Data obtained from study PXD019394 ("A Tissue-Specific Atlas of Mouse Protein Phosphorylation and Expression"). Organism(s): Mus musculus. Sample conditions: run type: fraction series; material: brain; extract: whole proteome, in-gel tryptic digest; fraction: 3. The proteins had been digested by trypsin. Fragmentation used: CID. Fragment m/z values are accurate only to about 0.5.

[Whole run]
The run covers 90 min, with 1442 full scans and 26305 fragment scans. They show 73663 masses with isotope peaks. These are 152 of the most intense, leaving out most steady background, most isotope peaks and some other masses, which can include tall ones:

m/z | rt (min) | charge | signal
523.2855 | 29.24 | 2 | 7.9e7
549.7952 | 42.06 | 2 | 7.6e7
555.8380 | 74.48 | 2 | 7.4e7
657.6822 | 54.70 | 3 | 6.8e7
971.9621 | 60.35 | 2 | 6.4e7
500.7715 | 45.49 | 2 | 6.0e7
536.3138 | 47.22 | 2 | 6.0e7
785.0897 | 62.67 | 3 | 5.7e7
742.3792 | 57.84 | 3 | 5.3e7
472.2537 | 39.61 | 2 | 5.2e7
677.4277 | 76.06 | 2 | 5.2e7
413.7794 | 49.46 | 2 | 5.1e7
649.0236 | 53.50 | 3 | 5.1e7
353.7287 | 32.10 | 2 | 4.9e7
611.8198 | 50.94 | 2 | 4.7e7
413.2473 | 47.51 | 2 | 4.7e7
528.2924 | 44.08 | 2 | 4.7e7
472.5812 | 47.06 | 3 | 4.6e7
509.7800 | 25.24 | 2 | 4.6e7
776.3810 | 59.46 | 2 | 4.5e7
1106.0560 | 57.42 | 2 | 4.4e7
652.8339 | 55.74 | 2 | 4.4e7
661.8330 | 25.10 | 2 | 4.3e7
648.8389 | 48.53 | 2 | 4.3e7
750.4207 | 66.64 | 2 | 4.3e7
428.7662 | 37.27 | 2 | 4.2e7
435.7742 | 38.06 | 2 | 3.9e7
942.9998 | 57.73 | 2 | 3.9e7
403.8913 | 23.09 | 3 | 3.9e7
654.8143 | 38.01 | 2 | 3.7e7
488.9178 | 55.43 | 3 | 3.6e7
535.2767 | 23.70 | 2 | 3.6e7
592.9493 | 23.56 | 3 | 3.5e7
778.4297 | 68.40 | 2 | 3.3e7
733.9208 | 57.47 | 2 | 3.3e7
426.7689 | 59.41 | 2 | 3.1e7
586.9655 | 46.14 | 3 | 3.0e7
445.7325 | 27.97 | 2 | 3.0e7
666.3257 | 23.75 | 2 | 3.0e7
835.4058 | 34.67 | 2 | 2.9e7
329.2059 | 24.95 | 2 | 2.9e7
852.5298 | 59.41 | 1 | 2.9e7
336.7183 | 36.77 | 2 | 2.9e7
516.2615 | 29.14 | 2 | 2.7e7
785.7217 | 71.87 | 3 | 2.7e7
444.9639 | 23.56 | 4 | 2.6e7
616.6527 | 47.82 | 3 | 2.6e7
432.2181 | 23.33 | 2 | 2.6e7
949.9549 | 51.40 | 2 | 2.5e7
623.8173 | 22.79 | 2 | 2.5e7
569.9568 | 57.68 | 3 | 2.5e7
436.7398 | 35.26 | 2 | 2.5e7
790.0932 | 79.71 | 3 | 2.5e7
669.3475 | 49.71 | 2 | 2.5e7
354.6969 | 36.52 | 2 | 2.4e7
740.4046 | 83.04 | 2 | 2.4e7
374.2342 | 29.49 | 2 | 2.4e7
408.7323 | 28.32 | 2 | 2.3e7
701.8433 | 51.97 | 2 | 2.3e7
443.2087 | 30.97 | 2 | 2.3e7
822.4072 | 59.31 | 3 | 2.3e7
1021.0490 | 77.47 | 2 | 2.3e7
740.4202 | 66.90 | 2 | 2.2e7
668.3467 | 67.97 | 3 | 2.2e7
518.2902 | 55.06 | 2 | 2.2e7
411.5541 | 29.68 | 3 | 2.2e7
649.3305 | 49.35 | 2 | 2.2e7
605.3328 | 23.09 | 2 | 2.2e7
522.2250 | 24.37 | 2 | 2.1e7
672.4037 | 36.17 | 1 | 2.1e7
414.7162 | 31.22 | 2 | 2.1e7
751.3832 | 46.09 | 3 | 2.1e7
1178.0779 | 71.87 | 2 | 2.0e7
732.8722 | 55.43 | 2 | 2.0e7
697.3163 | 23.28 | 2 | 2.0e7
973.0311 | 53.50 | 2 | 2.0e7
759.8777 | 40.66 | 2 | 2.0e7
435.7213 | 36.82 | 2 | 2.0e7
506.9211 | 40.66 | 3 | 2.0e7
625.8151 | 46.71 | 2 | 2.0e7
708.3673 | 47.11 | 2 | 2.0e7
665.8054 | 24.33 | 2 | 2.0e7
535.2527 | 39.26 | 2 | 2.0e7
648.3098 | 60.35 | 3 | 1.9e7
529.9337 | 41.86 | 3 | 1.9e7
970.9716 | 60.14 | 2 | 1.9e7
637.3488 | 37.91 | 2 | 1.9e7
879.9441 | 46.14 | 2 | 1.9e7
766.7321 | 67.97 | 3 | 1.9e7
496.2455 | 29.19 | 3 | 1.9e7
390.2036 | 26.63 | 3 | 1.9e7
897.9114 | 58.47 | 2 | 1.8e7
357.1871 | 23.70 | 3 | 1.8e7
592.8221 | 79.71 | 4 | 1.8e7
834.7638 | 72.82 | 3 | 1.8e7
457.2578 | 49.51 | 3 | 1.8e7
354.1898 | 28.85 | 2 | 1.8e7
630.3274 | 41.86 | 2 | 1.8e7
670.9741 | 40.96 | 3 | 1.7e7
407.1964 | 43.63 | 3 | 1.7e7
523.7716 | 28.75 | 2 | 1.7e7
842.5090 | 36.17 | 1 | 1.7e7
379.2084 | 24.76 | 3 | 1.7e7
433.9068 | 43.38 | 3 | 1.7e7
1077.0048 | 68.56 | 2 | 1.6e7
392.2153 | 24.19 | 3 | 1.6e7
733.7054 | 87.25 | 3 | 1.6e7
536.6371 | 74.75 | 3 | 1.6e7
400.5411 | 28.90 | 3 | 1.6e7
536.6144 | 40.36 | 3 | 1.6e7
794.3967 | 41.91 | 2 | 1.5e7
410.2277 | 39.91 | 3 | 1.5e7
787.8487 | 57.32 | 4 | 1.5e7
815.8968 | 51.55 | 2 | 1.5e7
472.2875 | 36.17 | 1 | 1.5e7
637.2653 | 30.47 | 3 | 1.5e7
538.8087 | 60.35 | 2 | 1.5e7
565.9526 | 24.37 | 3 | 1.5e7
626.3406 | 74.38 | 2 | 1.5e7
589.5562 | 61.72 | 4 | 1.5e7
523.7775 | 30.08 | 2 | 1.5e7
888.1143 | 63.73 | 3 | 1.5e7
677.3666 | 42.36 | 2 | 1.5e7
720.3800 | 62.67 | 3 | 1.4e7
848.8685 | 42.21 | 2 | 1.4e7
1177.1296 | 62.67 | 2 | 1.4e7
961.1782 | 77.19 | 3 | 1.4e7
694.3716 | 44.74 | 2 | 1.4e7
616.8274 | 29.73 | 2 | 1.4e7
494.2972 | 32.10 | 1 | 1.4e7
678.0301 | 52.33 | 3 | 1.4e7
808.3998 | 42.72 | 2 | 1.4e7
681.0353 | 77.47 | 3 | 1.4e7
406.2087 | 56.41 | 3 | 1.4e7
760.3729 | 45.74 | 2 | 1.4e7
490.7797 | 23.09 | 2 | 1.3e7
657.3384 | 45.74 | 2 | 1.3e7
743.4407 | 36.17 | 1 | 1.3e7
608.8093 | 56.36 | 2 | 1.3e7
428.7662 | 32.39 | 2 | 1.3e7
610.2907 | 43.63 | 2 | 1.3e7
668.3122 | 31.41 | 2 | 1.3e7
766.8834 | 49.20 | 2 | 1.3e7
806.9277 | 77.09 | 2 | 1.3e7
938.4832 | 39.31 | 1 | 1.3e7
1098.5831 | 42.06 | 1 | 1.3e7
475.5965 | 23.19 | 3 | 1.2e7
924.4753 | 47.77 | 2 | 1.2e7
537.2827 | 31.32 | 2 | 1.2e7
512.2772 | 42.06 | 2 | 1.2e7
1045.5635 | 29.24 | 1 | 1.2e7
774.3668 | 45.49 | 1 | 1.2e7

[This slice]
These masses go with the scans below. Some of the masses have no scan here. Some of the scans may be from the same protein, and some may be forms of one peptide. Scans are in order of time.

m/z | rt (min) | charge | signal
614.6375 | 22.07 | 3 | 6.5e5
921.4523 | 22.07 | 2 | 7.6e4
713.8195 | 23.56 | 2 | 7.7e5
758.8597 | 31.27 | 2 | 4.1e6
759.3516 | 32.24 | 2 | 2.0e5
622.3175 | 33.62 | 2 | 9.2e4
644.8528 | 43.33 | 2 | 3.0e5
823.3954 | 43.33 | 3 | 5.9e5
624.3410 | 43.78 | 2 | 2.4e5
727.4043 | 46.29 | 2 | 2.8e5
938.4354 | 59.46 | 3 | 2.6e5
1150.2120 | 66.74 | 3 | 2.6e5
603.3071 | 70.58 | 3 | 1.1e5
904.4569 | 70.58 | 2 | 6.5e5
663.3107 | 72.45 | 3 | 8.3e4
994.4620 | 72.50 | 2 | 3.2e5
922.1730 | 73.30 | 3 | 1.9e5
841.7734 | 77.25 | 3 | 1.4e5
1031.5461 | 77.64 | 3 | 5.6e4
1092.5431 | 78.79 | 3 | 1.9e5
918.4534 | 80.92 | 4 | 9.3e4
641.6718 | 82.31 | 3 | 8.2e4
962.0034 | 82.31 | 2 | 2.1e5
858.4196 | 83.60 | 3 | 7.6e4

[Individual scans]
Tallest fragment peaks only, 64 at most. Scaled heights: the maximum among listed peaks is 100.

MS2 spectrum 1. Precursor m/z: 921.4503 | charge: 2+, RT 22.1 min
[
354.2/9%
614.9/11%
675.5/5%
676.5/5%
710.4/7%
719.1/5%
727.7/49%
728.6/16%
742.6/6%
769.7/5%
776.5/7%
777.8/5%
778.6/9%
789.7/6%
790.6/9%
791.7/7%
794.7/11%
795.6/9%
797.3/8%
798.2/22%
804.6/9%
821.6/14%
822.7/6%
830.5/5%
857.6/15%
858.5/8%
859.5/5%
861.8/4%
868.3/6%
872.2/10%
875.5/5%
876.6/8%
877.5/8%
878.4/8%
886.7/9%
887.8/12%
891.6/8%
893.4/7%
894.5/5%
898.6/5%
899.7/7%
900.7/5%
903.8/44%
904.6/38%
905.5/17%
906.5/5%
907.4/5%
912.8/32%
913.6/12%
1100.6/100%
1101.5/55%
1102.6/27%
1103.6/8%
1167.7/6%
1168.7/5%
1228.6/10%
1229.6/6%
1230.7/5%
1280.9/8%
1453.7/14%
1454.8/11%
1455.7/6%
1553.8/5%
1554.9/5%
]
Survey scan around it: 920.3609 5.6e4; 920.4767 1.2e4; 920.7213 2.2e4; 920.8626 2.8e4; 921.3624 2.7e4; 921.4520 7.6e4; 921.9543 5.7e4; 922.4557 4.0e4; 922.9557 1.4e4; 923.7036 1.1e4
ID: VTSTPQKPQAEQEENR [0.99]
From: Anaphase-promoting complex subunit 1 (Anapc1, P53995)
Ions assigned:
ion	m/z
y10++	614.9
y5	675.5
y12++	727.7
b7	742.6
y6	804.6
y14++ or b8-H2O	821.6
y7-H2O	857.6
y15++	872.2
y7	875.5
prec-H2O++	912.8
y9	1100.6
y9 iso1	1101.5
b11	1167.7
b11 iso1	1168.7
y10	1228.6
y10 iso1	1229.6
y12	1453.7
y12 iso1	1454.8
b14	1553.8

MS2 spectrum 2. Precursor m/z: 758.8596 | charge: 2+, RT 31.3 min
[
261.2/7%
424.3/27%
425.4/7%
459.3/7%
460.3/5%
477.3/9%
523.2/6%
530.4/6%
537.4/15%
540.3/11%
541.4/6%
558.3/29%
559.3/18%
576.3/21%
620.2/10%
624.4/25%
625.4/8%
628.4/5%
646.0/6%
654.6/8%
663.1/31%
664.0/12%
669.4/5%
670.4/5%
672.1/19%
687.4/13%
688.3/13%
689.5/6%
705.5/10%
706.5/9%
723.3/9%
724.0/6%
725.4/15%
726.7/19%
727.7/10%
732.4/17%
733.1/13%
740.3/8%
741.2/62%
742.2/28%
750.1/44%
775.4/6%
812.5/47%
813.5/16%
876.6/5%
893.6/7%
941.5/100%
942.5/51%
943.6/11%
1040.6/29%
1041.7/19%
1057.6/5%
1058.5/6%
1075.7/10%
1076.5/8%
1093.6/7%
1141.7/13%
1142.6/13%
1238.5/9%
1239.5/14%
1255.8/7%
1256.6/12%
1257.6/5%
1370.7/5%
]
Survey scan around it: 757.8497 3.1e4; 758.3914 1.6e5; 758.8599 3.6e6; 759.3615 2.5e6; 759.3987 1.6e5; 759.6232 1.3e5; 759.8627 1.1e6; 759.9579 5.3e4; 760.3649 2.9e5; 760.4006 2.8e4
ID: SSSNTVESTSLYNK [0.99]
From: Bifunctional glutamate/proline--tRNA ligase (Eprs1, Q8CGC7)
Ions assigned:
ion	m/z
y2	261.2
y3	424.3
y3 iso1	425.4
b5-H2O	459.3
b5	477.3
y4	537.4
b6-H2O	558.3
b6	576.3
y5	624.4
y5 iso1	625.4
y11++	628.4
y12-H2O++	663.1
y12++	672.1
b7-H2O	687.4
b7-NH3	688.3
b7-NH3 iso1	689.5
b7	705.5
y6	725.4
prec-H2O++	750.1
b8-NH3	775.4
y7	812.5
y7 iso1	813.5
b9	893.6
y8	941.5
y8 iso1	942.5
y9	1040.6
y9 iso1	1041.7
b11-H2O	1075.7
b11	1093.6
y10	1141.7
b12-H2O	1238.5
y11	1255.8
b12	1256.6
b12 iso1	1257.6
b13	1370.7

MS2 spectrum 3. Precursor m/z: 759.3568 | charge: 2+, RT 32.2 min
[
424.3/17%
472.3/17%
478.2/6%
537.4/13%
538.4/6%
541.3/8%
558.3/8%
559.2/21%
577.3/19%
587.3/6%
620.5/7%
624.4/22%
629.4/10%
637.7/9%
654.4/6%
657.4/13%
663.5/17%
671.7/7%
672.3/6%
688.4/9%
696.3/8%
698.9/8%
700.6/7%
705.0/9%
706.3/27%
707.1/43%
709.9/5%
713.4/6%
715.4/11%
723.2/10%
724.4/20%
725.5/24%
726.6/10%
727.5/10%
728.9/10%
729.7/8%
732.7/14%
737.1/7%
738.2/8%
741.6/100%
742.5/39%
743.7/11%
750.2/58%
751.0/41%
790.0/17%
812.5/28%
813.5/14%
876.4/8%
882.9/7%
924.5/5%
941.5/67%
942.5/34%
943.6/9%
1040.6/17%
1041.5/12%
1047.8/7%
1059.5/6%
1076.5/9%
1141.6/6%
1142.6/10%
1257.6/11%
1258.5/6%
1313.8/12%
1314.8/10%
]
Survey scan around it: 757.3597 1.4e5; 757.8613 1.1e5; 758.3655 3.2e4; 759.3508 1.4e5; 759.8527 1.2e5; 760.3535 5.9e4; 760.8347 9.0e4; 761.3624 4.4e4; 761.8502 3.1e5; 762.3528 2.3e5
Compared with scan 2, the neutral mass is about 0.99 Da heavier. The peaks in common include that scan's y4, y5, y6, y7, y8, y9, y10 and y12++.
ID: SSSN[Deamidated]TVESTSLYNK [0.95]
From: Bifunctional glutamate/proline--tRNA ligase (Eprs1, Q8CGC7)
Ions assigned:
ion	m/z
y3	424.3
b5	478.2
y4	537.4
b6-H2O	559.2
b6	577.3
y5	624.4
y12++	672.3
b7-H2O	688.4
b7	706.3
y13-H2O++	707.1
y6	725.5
y6 iso1	726.6
prec-H2O++	750.2
y7	812.5
y7 iso1	813.5
b9-H2O	876.4
y8-NH3	924.5
y8	941.5
y8 iso1	942.5
y9	1040.6
y9 iso1	1041.5
b11-H2O	1076.5
y10	1141.6
b12	1257.6
b12 iso1	1258.5

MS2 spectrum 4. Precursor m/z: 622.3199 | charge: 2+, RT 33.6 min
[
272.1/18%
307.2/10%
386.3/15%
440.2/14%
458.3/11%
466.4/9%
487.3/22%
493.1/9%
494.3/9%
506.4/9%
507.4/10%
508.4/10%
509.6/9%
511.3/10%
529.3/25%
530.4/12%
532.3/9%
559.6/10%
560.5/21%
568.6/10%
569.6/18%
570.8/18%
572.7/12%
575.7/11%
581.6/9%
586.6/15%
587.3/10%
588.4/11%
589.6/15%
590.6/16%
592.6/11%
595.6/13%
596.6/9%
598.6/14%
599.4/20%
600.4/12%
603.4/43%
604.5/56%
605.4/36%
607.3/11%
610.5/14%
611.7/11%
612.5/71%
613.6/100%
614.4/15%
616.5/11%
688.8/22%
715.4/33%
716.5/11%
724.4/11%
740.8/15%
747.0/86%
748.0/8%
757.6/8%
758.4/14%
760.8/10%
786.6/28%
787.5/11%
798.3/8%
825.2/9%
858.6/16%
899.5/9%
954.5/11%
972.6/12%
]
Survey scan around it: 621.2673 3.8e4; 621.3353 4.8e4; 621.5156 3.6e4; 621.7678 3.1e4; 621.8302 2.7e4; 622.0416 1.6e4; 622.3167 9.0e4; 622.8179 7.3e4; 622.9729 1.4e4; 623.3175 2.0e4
ID: DGATLAVETNPR [0.99]
From: Protein sidekick-2 (Sdk2, Q6V4S5)
Ions assigned:
ion	m/z
y2	272.1
y3	386.3
b5-H2O	440.2
b5	458.3
y4	487.3
b6-H2O	511.3
b6	529.3
y5-NH3	599.4
prec-H2O++	613.6
y5	616.5
y6	715.4
y6 iso1	716.5
y7	786.6
y7 iso1	787.5
b9	858.6
y8	899.5
b10-H2O	954.5
b10	972.6

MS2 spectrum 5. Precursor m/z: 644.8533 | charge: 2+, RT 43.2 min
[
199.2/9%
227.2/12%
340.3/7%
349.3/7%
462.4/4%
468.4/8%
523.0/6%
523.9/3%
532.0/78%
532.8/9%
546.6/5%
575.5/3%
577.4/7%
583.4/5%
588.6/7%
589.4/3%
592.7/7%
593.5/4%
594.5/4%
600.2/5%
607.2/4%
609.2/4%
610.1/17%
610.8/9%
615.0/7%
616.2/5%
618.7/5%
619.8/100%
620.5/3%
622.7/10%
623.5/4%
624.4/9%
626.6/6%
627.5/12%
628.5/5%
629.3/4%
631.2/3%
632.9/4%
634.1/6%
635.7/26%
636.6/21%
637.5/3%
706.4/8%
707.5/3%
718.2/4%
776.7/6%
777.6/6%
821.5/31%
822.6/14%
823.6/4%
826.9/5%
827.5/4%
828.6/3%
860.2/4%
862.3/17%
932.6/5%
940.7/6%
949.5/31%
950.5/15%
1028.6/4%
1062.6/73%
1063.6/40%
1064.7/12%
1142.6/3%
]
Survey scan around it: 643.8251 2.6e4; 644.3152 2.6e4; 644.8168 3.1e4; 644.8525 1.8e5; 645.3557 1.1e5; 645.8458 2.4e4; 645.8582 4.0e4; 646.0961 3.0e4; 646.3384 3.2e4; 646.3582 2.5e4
ID: IILQDEDITTK [0.99]
From: Plexin-A3 (Plxna3, P70208)
Ions assigned:
ion	m/z
a2	199.2
b2	227.2
b3	340.3
y3	349.3
y4	462.4
b4	468.4
y9++	532.0
y5	577.4
b5	583.4
prec-H2O++	635.7
y6	706.4
y6 iso1	707.5
y7	821.5
y7 iso1	822.6
b7	827.5
b8	940.7
y8	949.5
y8 iso1	950.5
y9	1062.6
y9 iso1	1063.6
b10	1142.6

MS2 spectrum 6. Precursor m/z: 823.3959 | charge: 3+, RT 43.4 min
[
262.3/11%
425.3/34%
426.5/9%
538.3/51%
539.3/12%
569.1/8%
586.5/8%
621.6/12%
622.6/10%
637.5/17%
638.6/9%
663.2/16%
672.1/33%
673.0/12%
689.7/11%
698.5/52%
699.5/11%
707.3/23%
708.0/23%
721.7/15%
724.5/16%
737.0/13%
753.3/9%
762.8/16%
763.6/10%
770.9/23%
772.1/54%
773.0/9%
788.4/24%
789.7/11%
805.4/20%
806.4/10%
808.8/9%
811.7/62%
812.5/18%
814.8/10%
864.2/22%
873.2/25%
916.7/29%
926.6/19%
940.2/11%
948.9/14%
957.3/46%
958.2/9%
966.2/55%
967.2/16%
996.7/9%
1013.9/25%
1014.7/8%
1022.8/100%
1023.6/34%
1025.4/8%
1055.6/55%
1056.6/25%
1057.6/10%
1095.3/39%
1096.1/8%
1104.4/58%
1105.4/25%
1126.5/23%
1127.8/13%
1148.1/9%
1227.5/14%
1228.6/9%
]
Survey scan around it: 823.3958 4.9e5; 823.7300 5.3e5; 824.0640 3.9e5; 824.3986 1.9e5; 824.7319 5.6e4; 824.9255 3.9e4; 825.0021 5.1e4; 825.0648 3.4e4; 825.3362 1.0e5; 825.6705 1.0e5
ID: ERPAPAVSSTC[Propionamide]ATAEDSSVLYSR [0.70]
From: Bifunctional glutamate/proline--tRNA ligase (Eprs1, Q8CGC7), if the peptide is right
Ions assigned:
ion	m/z
y2	262.3
y3	425.3
y3 iso1	426.5
y4	538.3
y4 iso1	539.3
b12++	621.6
y5	637.5
y5 iso1	638.6
b13++	672.1
b14-H2O++	698.5
b7	721.7
y6	724.5
y13++	737.0
b15++	772.1
y7	811.7
y7 iso1	812.5
b17-H2O++	864.2
b17++	873.2
b18++	916.7
y8	926.6
b19-H2O++	957.3
b19++	966.2
b10	996.7
b20++	1022.8
y9	1055.6
y9 iso1	1056.6
b21-H2O++	1095.3
b21++	1104.4
y10	1126.5
y11	1227.5
y11 iso1	1228.6

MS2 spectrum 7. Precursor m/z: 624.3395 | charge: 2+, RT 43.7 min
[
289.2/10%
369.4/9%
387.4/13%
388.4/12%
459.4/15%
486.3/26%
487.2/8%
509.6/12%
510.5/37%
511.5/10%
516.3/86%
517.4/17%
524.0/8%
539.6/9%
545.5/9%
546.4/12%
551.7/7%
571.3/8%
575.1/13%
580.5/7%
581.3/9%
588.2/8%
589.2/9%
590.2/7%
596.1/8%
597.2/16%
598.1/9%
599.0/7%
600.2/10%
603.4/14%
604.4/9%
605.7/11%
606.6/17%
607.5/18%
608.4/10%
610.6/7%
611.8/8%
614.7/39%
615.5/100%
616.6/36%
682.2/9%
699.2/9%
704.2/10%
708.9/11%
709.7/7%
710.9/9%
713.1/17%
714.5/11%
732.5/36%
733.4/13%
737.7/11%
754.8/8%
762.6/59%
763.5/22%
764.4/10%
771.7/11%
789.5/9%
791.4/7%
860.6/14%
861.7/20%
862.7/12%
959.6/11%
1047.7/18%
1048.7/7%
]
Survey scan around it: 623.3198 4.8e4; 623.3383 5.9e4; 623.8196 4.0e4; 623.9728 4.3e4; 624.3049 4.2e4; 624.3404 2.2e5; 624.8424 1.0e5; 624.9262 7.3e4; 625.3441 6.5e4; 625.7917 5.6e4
ID: VTGEVFVGAVNR [0.99]
From: Plexin-A3 (Plxna3, P70208)
Ions assigned:
ion	m/z
y2	289.2
b4-H2O	369.4
b4	387.4
y3	388.4
y4	459.4
b5	486.3
b5 iso1	487.2
y5	516.3
y5 iso1	517.4
y11++	575.1
b7-H2O	714.5
b7	732.5
b7 iso1	733.4
y7	762.6
y7 iso1	763.5
b8	789.5
b9	860.6
y8	861.7
y8 iso1	862.7
b10	959.6
y10	1047.7
y10 iso1	1048.7

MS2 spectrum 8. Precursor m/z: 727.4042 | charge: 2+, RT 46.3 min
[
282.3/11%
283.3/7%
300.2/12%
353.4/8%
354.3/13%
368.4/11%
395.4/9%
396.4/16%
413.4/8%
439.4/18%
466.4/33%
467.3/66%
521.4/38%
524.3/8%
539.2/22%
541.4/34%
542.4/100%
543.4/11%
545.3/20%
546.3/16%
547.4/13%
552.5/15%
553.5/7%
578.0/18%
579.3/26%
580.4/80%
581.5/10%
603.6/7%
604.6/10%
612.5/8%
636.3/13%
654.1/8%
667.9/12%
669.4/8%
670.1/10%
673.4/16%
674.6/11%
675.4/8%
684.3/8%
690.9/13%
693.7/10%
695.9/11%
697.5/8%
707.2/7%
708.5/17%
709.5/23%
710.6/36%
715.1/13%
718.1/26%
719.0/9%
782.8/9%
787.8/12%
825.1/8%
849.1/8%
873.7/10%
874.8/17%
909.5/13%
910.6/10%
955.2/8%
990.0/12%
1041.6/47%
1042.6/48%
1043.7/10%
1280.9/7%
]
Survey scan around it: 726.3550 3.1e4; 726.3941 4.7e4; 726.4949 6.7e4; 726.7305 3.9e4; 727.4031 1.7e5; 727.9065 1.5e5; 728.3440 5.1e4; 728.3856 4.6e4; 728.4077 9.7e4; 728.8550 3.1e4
ID: AEVLPASLQPTTAR [0.90]
From: Nuclear receptor coactivator 1 (Ncoa1, P70365)
Ions assigned:
ion	m/z
b3-H2O	282.3
b3	300.2
b4-H2O	395.4
b4	413.4
y10++	521.4
y5	545.3
y11++	578.0
y6	673.4
y8	873.7
b9	909.5
y10	1041.6

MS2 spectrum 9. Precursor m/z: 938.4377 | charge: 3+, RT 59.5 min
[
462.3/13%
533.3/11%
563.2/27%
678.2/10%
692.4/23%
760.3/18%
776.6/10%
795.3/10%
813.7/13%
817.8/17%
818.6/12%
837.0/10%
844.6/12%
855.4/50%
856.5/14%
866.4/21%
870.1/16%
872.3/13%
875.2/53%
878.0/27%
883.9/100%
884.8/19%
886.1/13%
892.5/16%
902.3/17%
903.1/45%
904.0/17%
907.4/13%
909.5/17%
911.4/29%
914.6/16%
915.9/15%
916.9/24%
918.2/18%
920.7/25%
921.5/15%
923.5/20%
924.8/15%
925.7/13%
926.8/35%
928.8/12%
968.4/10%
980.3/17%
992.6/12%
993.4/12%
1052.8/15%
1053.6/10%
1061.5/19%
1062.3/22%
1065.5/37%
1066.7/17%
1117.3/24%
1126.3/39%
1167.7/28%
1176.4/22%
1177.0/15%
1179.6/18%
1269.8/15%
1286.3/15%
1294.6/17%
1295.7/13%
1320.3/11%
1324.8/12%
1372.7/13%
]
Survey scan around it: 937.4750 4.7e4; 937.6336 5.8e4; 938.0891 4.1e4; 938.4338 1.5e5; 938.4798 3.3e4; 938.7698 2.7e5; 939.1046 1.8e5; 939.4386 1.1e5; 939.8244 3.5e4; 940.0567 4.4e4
ID: SHPYSQITVETEFDNPIYETGETR [0.99]
From: Seizure 6-like protein (Sez6l, Q6P1D5)
Ions assigned:
ion	m/z
y4	462.3
y9++	533.3
y5	563.2
y6	692.4
b13++	760.3
y7	855.4
y7 iso1	856.5
b15++	875.2
b16++	923.5
y8	968.4
b17++	980.3
b18++	1061.5
y9	1065.5
y9 iso1	1066.7
b19++	1126.3
b20-H2O++	1167.7
b20++	1177.0
y10	1179.6
b22++	1269.8
y11	1294.6
y11 iso1	1295.7
b23++	1320.3
b12	1372.7

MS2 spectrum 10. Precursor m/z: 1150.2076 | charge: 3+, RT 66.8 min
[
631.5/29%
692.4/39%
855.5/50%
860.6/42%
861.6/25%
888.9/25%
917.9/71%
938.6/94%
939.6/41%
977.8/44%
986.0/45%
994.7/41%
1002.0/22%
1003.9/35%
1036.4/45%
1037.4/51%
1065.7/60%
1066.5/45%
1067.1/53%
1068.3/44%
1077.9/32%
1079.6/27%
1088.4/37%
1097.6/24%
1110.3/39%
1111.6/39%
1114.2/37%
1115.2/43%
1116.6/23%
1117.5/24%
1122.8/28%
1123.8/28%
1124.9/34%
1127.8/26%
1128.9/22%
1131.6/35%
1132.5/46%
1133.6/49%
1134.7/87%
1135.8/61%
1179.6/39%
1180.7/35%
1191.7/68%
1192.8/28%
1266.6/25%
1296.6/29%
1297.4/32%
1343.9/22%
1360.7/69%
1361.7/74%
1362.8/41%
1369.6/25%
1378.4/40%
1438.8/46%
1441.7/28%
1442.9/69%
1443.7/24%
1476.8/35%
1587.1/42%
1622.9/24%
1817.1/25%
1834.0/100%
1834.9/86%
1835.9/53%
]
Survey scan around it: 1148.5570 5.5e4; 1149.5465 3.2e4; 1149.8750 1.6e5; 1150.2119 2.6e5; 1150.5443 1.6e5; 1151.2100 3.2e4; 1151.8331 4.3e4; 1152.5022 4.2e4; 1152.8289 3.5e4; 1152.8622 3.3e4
ID: LPLM[Oxidation]YSHPYSQITVETEFDNPIYETGETR as its M+2 isotope [0.70]; LPLM[Oxidation]YSHPYSQ[Deamidated]ITVETEFDNPIYETGETR as its M+1 isotope [0.15]
From: Seizure 6-like protein (Sez6l, Q6P1D5)
Ions assigned (first sequence):
ion	m/z
y6	692.4
y7	855.5
b15++	888.9
b17++	1003.9
y9	1065.7
y9 iso1	1066.5
y27+++	1079.6
b19++	1134.7
y10	1179.6
y10 iso1	1180.7
b20++	1191.7
b22++	1296.6
b23++	1378.4
y12	1441.7
b24++	1442.9

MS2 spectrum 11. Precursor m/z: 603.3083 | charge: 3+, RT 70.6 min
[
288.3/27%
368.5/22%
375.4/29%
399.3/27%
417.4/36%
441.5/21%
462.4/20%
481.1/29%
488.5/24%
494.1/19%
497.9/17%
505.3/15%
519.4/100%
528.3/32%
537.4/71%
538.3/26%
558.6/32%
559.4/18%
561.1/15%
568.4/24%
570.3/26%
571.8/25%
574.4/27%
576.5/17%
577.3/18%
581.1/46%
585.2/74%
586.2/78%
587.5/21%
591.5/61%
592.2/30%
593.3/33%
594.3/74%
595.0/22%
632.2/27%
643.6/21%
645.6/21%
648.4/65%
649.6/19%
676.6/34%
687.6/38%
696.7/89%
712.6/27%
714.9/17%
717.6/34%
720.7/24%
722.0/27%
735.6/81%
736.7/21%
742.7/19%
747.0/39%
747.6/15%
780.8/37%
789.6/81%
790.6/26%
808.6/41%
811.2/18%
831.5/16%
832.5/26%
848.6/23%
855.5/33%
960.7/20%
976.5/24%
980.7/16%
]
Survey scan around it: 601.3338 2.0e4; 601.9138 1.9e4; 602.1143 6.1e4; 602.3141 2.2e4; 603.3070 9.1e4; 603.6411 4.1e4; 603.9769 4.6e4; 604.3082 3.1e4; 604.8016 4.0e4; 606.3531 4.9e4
ID: TESVPFEGLLSEGSSIR [0.99]
From: Seizure 6-like protein (Sez6l, Q6P1D5)
Ions assigned:
ion	m/z
y2	288.3
y3	375.4
b4-H2O	399.3
b4	417.4
y4	462.4
y5	519.4
b10++	537.4
y11++	574.4
b11++	581.1
b12++	645.6
y6	648.4
y6 iso1	649.6
y13++	696.7
b14++	717.6
y7	735.6
y7 iso1	736.7
y15++	789.6
b16-H2O++	808.6
y8-NH3	831.5
y8	848.6
b9	960.7

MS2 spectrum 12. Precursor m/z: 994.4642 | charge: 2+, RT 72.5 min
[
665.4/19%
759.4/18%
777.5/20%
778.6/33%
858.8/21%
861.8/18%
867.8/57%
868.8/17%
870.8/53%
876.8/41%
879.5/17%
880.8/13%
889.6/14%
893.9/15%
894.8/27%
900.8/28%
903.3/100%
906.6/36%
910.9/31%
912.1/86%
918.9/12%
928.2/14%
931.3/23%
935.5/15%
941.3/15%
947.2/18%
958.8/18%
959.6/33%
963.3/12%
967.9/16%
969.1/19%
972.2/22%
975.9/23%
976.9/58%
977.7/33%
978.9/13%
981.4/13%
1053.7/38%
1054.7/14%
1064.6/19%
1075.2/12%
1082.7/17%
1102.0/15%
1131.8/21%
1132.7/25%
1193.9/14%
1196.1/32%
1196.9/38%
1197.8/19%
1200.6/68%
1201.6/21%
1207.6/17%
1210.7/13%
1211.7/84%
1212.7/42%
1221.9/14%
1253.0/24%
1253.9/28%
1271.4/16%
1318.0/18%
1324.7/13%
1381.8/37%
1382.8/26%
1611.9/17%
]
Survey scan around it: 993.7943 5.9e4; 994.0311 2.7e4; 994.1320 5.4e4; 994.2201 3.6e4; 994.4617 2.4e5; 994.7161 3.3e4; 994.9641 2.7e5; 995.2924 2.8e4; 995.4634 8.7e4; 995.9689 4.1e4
ID: TFQDDGLGTFQLHYQAF [0.99]
From: Seizure 6-like protein (Sez6l, Q6P1D5)
Ions assigned:
ion	m/z
y5	665.4
b7-H2O	759.4
b7	777.5
y6	778.6
y15++	870.8
b15++	876.8
y7	906.6
b16++	912.1
b9	935.5
y8	1053.7
y8 iso1	1054.7
b10-H2O	1064.6
b10	1082.7
b11	1210.7
y10	1211.7
y10 iso1	1212.7
y11	1324.7
y12	1381.8
y12 iso1	1382.8
y14	1611.9

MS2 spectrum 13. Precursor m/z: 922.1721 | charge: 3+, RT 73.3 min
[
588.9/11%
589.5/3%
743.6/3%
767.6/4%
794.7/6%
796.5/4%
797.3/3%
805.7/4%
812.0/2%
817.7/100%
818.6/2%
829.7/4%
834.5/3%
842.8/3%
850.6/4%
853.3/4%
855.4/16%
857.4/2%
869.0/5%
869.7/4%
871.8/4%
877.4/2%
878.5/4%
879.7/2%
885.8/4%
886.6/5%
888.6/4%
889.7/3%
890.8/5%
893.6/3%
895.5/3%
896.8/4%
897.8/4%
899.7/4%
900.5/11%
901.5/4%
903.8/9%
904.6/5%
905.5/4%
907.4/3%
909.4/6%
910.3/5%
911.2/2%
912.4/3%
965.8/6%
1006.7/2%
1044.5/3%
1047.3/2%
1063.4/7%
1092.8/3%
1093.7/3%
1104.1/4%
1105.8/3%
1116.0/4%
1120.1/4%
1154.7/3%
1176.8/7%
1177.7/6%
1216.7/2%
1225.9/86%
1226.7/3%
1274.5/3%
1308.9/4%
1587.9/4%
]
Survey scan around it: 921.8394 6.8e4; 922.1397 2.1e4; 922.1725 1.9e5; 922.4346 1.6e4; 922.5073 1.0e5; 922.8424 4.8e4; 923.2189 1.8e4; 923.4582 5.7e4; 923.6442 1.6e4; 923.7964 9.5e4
ID: SLIPDLPLHPM[Oxidation]DELPGGPTPITPVIK as its M+1 isotope [0.98]
From: Arf-GAP with Rho-GAP domain, ANK repeat and PH domain-containing protein 1 (Arap1, Q4LDD4)
Ions assigned:
ion	m/z
y12++	588.9
b14++	794.7
y23+++	817.7
y24+++	855.4
b16++	871.8
y9	965.8
y20++	1063.4
b22++	1154.7
y12	1176.8
y12 iso1	1177.7
y23++	1225.9
b14	1587.9

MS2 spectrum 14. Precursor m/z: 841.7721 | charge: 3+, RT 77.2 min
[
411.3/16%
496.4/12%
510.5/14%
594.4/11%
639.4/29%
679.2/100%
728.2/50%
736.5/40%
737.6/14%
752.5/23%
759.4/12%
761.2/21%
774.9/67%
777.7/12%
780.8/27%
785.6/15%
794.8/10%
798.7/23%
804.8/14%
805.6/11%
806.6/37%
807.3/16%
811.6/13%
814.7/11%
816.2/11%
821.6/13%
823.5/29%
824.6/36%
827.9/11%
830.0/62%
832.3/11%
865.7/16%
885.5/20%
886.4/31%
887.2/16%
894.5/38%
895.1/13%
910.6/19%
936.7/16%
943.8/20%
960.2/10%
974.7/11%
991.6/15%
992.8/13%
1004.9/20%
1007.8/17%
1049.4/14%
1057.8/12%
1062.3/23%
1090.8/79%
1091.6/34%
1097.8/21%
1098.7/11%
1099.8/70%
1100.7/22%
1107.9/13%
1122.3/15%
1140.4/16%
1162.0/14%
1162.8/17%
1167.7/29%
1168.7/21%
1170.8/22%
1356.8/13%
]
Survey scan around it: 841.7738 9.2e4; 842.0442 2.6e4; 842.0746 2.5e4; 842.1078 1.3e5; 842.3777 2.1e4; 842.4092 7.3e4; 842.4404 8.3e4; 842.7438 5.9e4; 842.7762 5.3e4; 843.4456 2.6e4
ID: LLVPVDVDTNTPC[Carbamidomethyl]YALIEVTYK [0.90]
From: Anaphase-promoting complex subunit 1 (Anapc1, P53995)
Ions assigned:
ion	m/z
y3	411.3
y4	510.5
y5	639.4
y11++	679.2
b7	736.5
b7 iso1	737.6
y6	752.5
b14-H2O++	785.6
b15++	830.0
y7	865.7
b16++	886.4
y15++	894.5
y8	936.7
b18++	1007.8
y19++ or y9	1099.8
b20++	1107.9
b11	1167.7
b11 iso1	1168.7
y11	1356.8

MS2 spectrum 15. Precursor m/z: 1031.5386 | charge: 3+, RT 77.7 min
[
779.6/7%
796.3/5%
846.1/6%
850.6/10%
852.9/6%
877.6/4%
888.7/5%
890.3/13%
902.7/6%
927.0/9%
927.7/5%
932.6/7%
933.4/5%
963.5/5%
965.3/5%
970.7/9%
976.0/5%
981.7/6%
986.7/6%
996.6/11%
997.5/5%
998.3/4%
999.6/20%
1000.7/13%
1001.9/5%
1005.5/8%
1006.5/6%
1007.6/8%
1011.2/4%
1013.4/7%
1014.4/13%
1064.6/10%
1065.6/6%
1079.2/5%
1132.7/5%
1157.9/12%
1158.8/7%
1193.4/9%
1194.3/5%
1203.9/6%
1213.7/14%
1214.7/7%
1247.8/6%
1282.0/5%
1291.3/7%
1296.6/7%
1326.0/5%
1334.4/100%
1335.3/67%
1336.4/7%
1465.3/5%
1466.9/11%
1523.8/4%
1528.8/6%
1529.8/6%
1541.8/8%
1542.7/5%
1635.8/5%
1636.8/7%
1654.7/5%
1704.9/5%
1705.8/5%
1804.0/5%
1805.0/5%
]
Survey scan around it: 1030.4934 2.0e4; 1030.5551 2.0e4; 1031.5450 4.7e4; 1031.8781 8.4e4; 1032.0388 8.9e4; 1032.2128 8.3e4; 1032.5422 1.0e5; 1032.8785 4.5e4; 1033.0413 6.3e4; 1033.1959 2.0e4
ID: ALLQPGQAPDIANKFPDLAVEDLETDALK [0.55]
From: Protein phosphatase Slingshot homolog 2 (Ssh2, Q5SW75), if the peptide is right
Ions assigned:
ion	m/z
b8	779.6
y16++	902.7
y10	1132.7
y21++	1157.9
y22++	1193.4
y25++	1334.4
y14	1528.8
y14 iso1	1529.8
y16	1804.0
y16 iso1	1805.0

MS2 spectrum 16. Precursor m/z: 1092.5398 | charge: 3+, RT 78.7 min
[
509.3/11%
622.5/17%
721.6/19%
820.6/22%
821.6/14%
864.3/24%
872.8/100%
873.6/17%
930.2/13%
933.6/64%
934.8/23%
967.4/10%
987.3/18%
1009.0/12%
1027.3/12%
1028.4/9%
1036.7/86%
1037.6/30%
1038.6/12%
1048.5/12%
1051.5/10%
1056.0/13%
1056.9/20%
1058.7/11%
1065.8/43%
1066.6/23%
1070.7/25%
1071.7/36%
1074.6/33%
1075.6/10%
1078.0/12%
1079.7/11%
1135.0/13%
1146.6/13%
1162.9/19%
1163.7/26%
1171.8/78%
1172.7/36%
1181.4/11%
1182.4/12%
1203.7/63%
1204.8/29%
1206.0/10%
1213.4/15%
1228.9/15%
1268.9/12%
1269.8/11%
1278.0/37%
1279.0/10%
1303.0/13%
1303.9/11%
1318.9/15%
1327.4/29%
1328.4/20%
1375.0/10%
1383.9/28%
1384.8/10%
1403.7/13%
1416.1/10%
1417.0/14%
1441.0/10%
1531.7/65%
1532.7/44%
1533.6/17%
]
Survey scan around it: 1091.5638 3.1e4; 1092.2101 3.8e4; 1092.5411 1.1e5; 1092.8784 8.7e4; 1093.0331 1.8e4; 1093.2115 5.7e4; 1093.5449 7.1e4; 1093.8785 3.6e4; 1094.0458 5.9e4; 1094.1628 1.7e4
ID: SEDIYEITGHEGAEPETDVGNVIVVLNTFK [0.98]
From: Ugcgl2 protein (Uggt2, Q2NLC7)
Ions assigned:
ion	m/z
y4	509.3
y5	622.5
y6	721.6
y7	820.6
y7 iso1	821.6
y16++	872.8
b17++	930.2
y8	933.6
y8 iso1	934.8
b19++	1036.7
b20++ or y20++	1065.8
y10	1146.6
b22++	1171.8
y11	1203.7
y11 iso1	1204.8
b23++	1228.9
b24++	1278.0
y12	1303.0
y12 iso1	1303.9
b25-H2O++	1318.9
y26++	1416.1
b14	1531.7
b14 iso1	1532.7

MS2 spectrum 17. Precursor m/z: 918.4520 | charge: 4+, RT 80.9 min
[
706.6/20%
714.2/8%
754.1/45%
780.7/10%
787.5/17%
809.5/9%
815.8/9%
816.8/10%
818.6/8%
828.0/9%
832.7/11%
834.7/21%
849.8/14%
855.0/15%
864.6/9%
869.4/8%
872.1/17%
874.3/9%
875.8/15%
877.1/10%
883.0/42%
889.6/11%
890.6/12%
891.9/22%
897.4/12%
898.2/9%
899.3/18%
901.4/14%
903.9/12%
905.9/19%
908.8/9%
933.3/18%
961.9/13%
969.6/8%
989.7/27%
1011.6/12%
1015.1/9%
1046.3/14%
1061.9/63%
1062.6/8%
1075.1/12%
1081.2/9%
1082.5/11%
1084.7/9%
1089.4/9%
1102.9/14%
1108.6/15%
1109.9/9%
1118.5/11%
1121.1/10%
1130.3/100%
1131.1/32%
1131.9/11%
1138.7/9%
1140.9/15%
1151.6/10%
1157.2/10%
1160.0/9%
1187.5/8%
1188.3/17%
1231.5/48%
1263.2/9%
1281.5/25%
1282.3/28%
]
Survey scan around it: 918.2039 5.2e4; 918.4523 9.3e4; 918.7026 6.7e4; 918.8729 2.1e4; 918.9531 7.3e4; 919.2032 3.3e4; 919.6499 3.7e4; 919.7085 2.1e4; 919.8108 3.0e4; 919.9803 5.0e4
ID: AFKPETISSFTSDPALLSFAEYFC[Carbamidomethyl]KPTVSM[Oxidation]GPK as its M+1 isotope [0.99]
From: Anaphase-promoting complex subunit 1 (Anapc1, P53995)
Ions assigned:
ion	m/z
b13++	706.6
y20+++	754.1
b7	787.5
b8	874.3
y17++	989.7
b10	1108.6
y20++	1130.3
y21++	1187.5
y22++	1231.5

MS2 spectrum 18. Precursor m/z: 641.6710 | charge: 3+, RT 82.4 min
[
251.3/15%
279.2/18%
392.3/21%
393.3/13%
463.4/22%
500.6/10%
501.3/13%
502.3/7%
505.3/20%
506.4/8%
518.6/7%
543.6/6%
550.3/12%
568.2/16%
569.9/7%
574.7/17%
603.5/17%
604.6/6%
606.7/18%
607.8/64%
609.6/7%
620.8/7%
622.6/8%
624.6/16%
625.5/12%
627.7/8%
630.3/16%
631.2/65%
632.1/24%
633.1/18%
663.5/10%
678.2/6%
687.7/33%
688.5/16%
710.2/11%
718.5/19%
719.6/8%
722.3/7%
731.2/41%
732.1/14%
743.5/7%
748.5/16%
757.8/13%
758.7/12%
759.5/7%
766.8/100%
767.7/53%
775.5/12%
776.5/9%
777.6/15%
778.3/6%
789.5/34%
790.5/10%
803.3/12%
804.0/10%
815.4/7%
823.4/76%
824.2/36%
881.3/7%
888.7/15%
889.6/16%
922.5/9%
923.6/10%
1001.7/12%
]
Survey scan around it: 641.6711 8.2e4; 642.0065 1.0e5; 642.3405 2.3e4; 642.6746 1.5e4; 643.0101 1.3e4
ID: DYIASLPFQVANVWATK [0.99]
From: Anaphase-promoting complex subunit 1 (Anapc1, P53995)
Ions assigned:
ion	m/z
a2	251.3
b2	279.2
b3	392.3
b4	463.4
y4	505.3
y4 iso1	506.4
b9++	518.6
b5	550.3
b10++	568.2
b11++	603.5
y11++	631.2
b6	663.5
y12++	687.7
b13++	710.2
y6	718.5
y6 iso1	719.6
y13++	731.2
b7-NH3	743.5
y14++	766.8
y7	789.5
y7 iso1	790.5
y15++	823.4

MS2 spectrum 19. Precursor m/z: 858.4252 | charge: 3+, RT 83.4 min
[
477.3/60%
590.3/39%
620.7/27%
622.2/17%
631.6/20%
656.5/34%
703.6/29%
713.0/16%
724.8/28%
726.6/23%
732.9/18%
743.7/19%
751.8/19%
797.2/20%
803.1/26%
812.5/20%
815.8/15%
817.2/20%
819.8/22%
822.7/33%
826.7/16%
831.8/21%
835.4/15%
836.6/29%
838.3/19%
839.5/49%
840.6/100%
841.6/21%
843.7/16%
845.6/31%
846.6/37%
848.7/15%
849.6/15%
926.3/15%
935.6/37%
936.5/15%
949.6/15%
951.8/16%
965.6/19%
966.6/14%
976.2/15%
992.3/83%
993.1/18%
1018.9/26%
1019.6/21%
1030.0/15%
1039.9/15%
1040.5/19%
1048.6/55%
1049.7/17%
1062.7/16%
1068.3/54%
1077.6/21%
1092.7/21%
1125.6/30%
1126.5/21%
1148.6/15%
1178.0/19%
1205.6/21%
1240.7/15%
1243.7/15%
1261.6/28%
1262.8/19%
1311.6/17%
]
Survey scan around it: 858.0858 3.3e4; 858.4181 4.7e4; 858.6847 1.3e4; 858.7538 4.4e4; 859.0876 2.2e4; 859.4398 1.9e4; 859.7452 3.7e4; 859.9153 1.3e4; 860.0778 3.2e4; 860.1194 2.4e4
ID: AFTVDSTVQQALWC[Carbamidomethyl]DFIISQDK as its M+1 isotope [0.99]
From: Anaphase-promoting complex subunit 1 (Anapc1, P53995)
Ions assigned:
ion	m/z
y4	477.3
y5	590.3
b12++	631.6
y10++	656.5
y11++	713.0
y13++	812.5
b16++	935.6
b9	949.6
y8	965.6
y8 iso1	966.6
b17++	992.3
b18++	1048.6
b10 or y18++	1077.6
y9	1125.6
y9 iso1	1126.5
b11	1148.6
b12-H2O	1243.7
b12	1261.6
b12 iso1	1262.8
y10	1311.6

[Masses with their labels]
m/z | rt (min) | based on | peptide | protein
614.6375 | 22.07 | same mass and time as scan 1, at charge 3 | VTSTPQKPQAEQEENR | Anapc1
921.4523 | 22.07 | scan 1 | VTSTPQKPQAEQEENR | Anapc1
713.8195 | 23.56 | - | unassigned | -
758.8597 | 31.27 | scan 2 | SSSNTVESTSLYNK | Eprs1
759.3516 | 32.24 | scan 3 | SSSN[Deamidated]TVESTSLYNK | Eprs1
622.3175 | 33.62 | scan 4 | DGATLAVETNPR | Sdk2
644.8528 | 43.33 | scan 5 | IILQDEDITTK | Plxna3
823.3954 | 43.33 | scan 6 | ERPAPAVSSTC[Propionamide]ATAEDSSVLYSR (uncertain) | Eprs1, if the peptide is right
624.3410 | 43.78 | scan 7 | VTGEVFVGAVNR | Plxna3
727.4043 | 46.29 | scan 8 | AEVLPASLQPTTAR | Ncoa1
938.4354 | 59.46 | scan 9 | SHPYSQITVETEFDNPIYETGETR | Sez6l
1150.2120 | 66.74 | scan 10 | LPLM[Oxidation]YSHPYSQITVETEFDNPIYETGETR as its M+2 isotope (uncertain) | Sez6l
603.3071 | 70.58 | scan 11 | TESVPFEGLLSEGSSIR | Sez6l
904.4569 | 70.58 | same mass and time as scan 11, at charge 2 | TESVPFEGLLSEGSSIR | Sez6l
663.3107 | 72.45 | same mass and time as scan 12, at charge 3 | TFQDDGLGTFQLHYQAF | Sez6l
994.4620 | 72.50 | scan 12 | TFQDDGLGTFQLHYQAF | Sez6l
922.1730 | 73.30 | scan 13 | SLIPDLPLHPM[Oxidation]DELPGGPTPITPVIK as its M+1 isotope | Arap1
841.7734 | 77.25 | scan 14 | LLVPVDVDTNTPC[Carbamidomethyl]YALIEVTYK | Anapc1
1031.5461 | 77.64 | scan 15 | ALLQPGQAPDIANKFPDLAVEDLETDALK (uncertain) | Ssh2, if the peptide is right
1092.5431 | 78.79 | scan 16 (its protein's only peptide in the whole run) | SEDIYEITGHEGAEPETDVGNVIVVLNTFK | Uggt2 (rests on one peptide)
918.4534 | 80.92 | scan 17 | AFKPETISSFTSDPALLSFAEYFC[Carbamidomethyl]KPTVSM[Oxidation]GPK as its M+1 isotope | Anapc1
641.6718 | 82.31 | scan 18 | DYIASLPFQVANVWATK | Anapc1
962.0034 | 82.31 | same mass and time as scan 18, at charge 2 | DYIASLPFQVANVWATK | Anapc1
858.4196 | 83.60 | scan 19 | AFTVDSTVQQALWC[Carbamidomethyl]DFIISQDK as its M+1 isotope | Anapc1

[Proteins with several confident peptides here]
- Scans 1, 14, 17, 18 and 19: 5 peptides of Anaphase-promoting complex subunit 1 (Anapc1, P53995). These scans cover residues 116-137, 168-184, 899-914, 1618-1639 and 1732-1764 of its 1944 residues.
- Scans 5 and 7: 2 peptides of Plexin-A3 (Plxna3, P70208). These scans cover residues 42-53 and 1542-1552 of its 1872 residues.
- Scans 9, 10, 11 and 12: 4 peptides of Seizure 6-like protein (Sez6l, Q6P1D5). These scans cover residues 313-329, 465-481 and 929-957 of its 963 residues.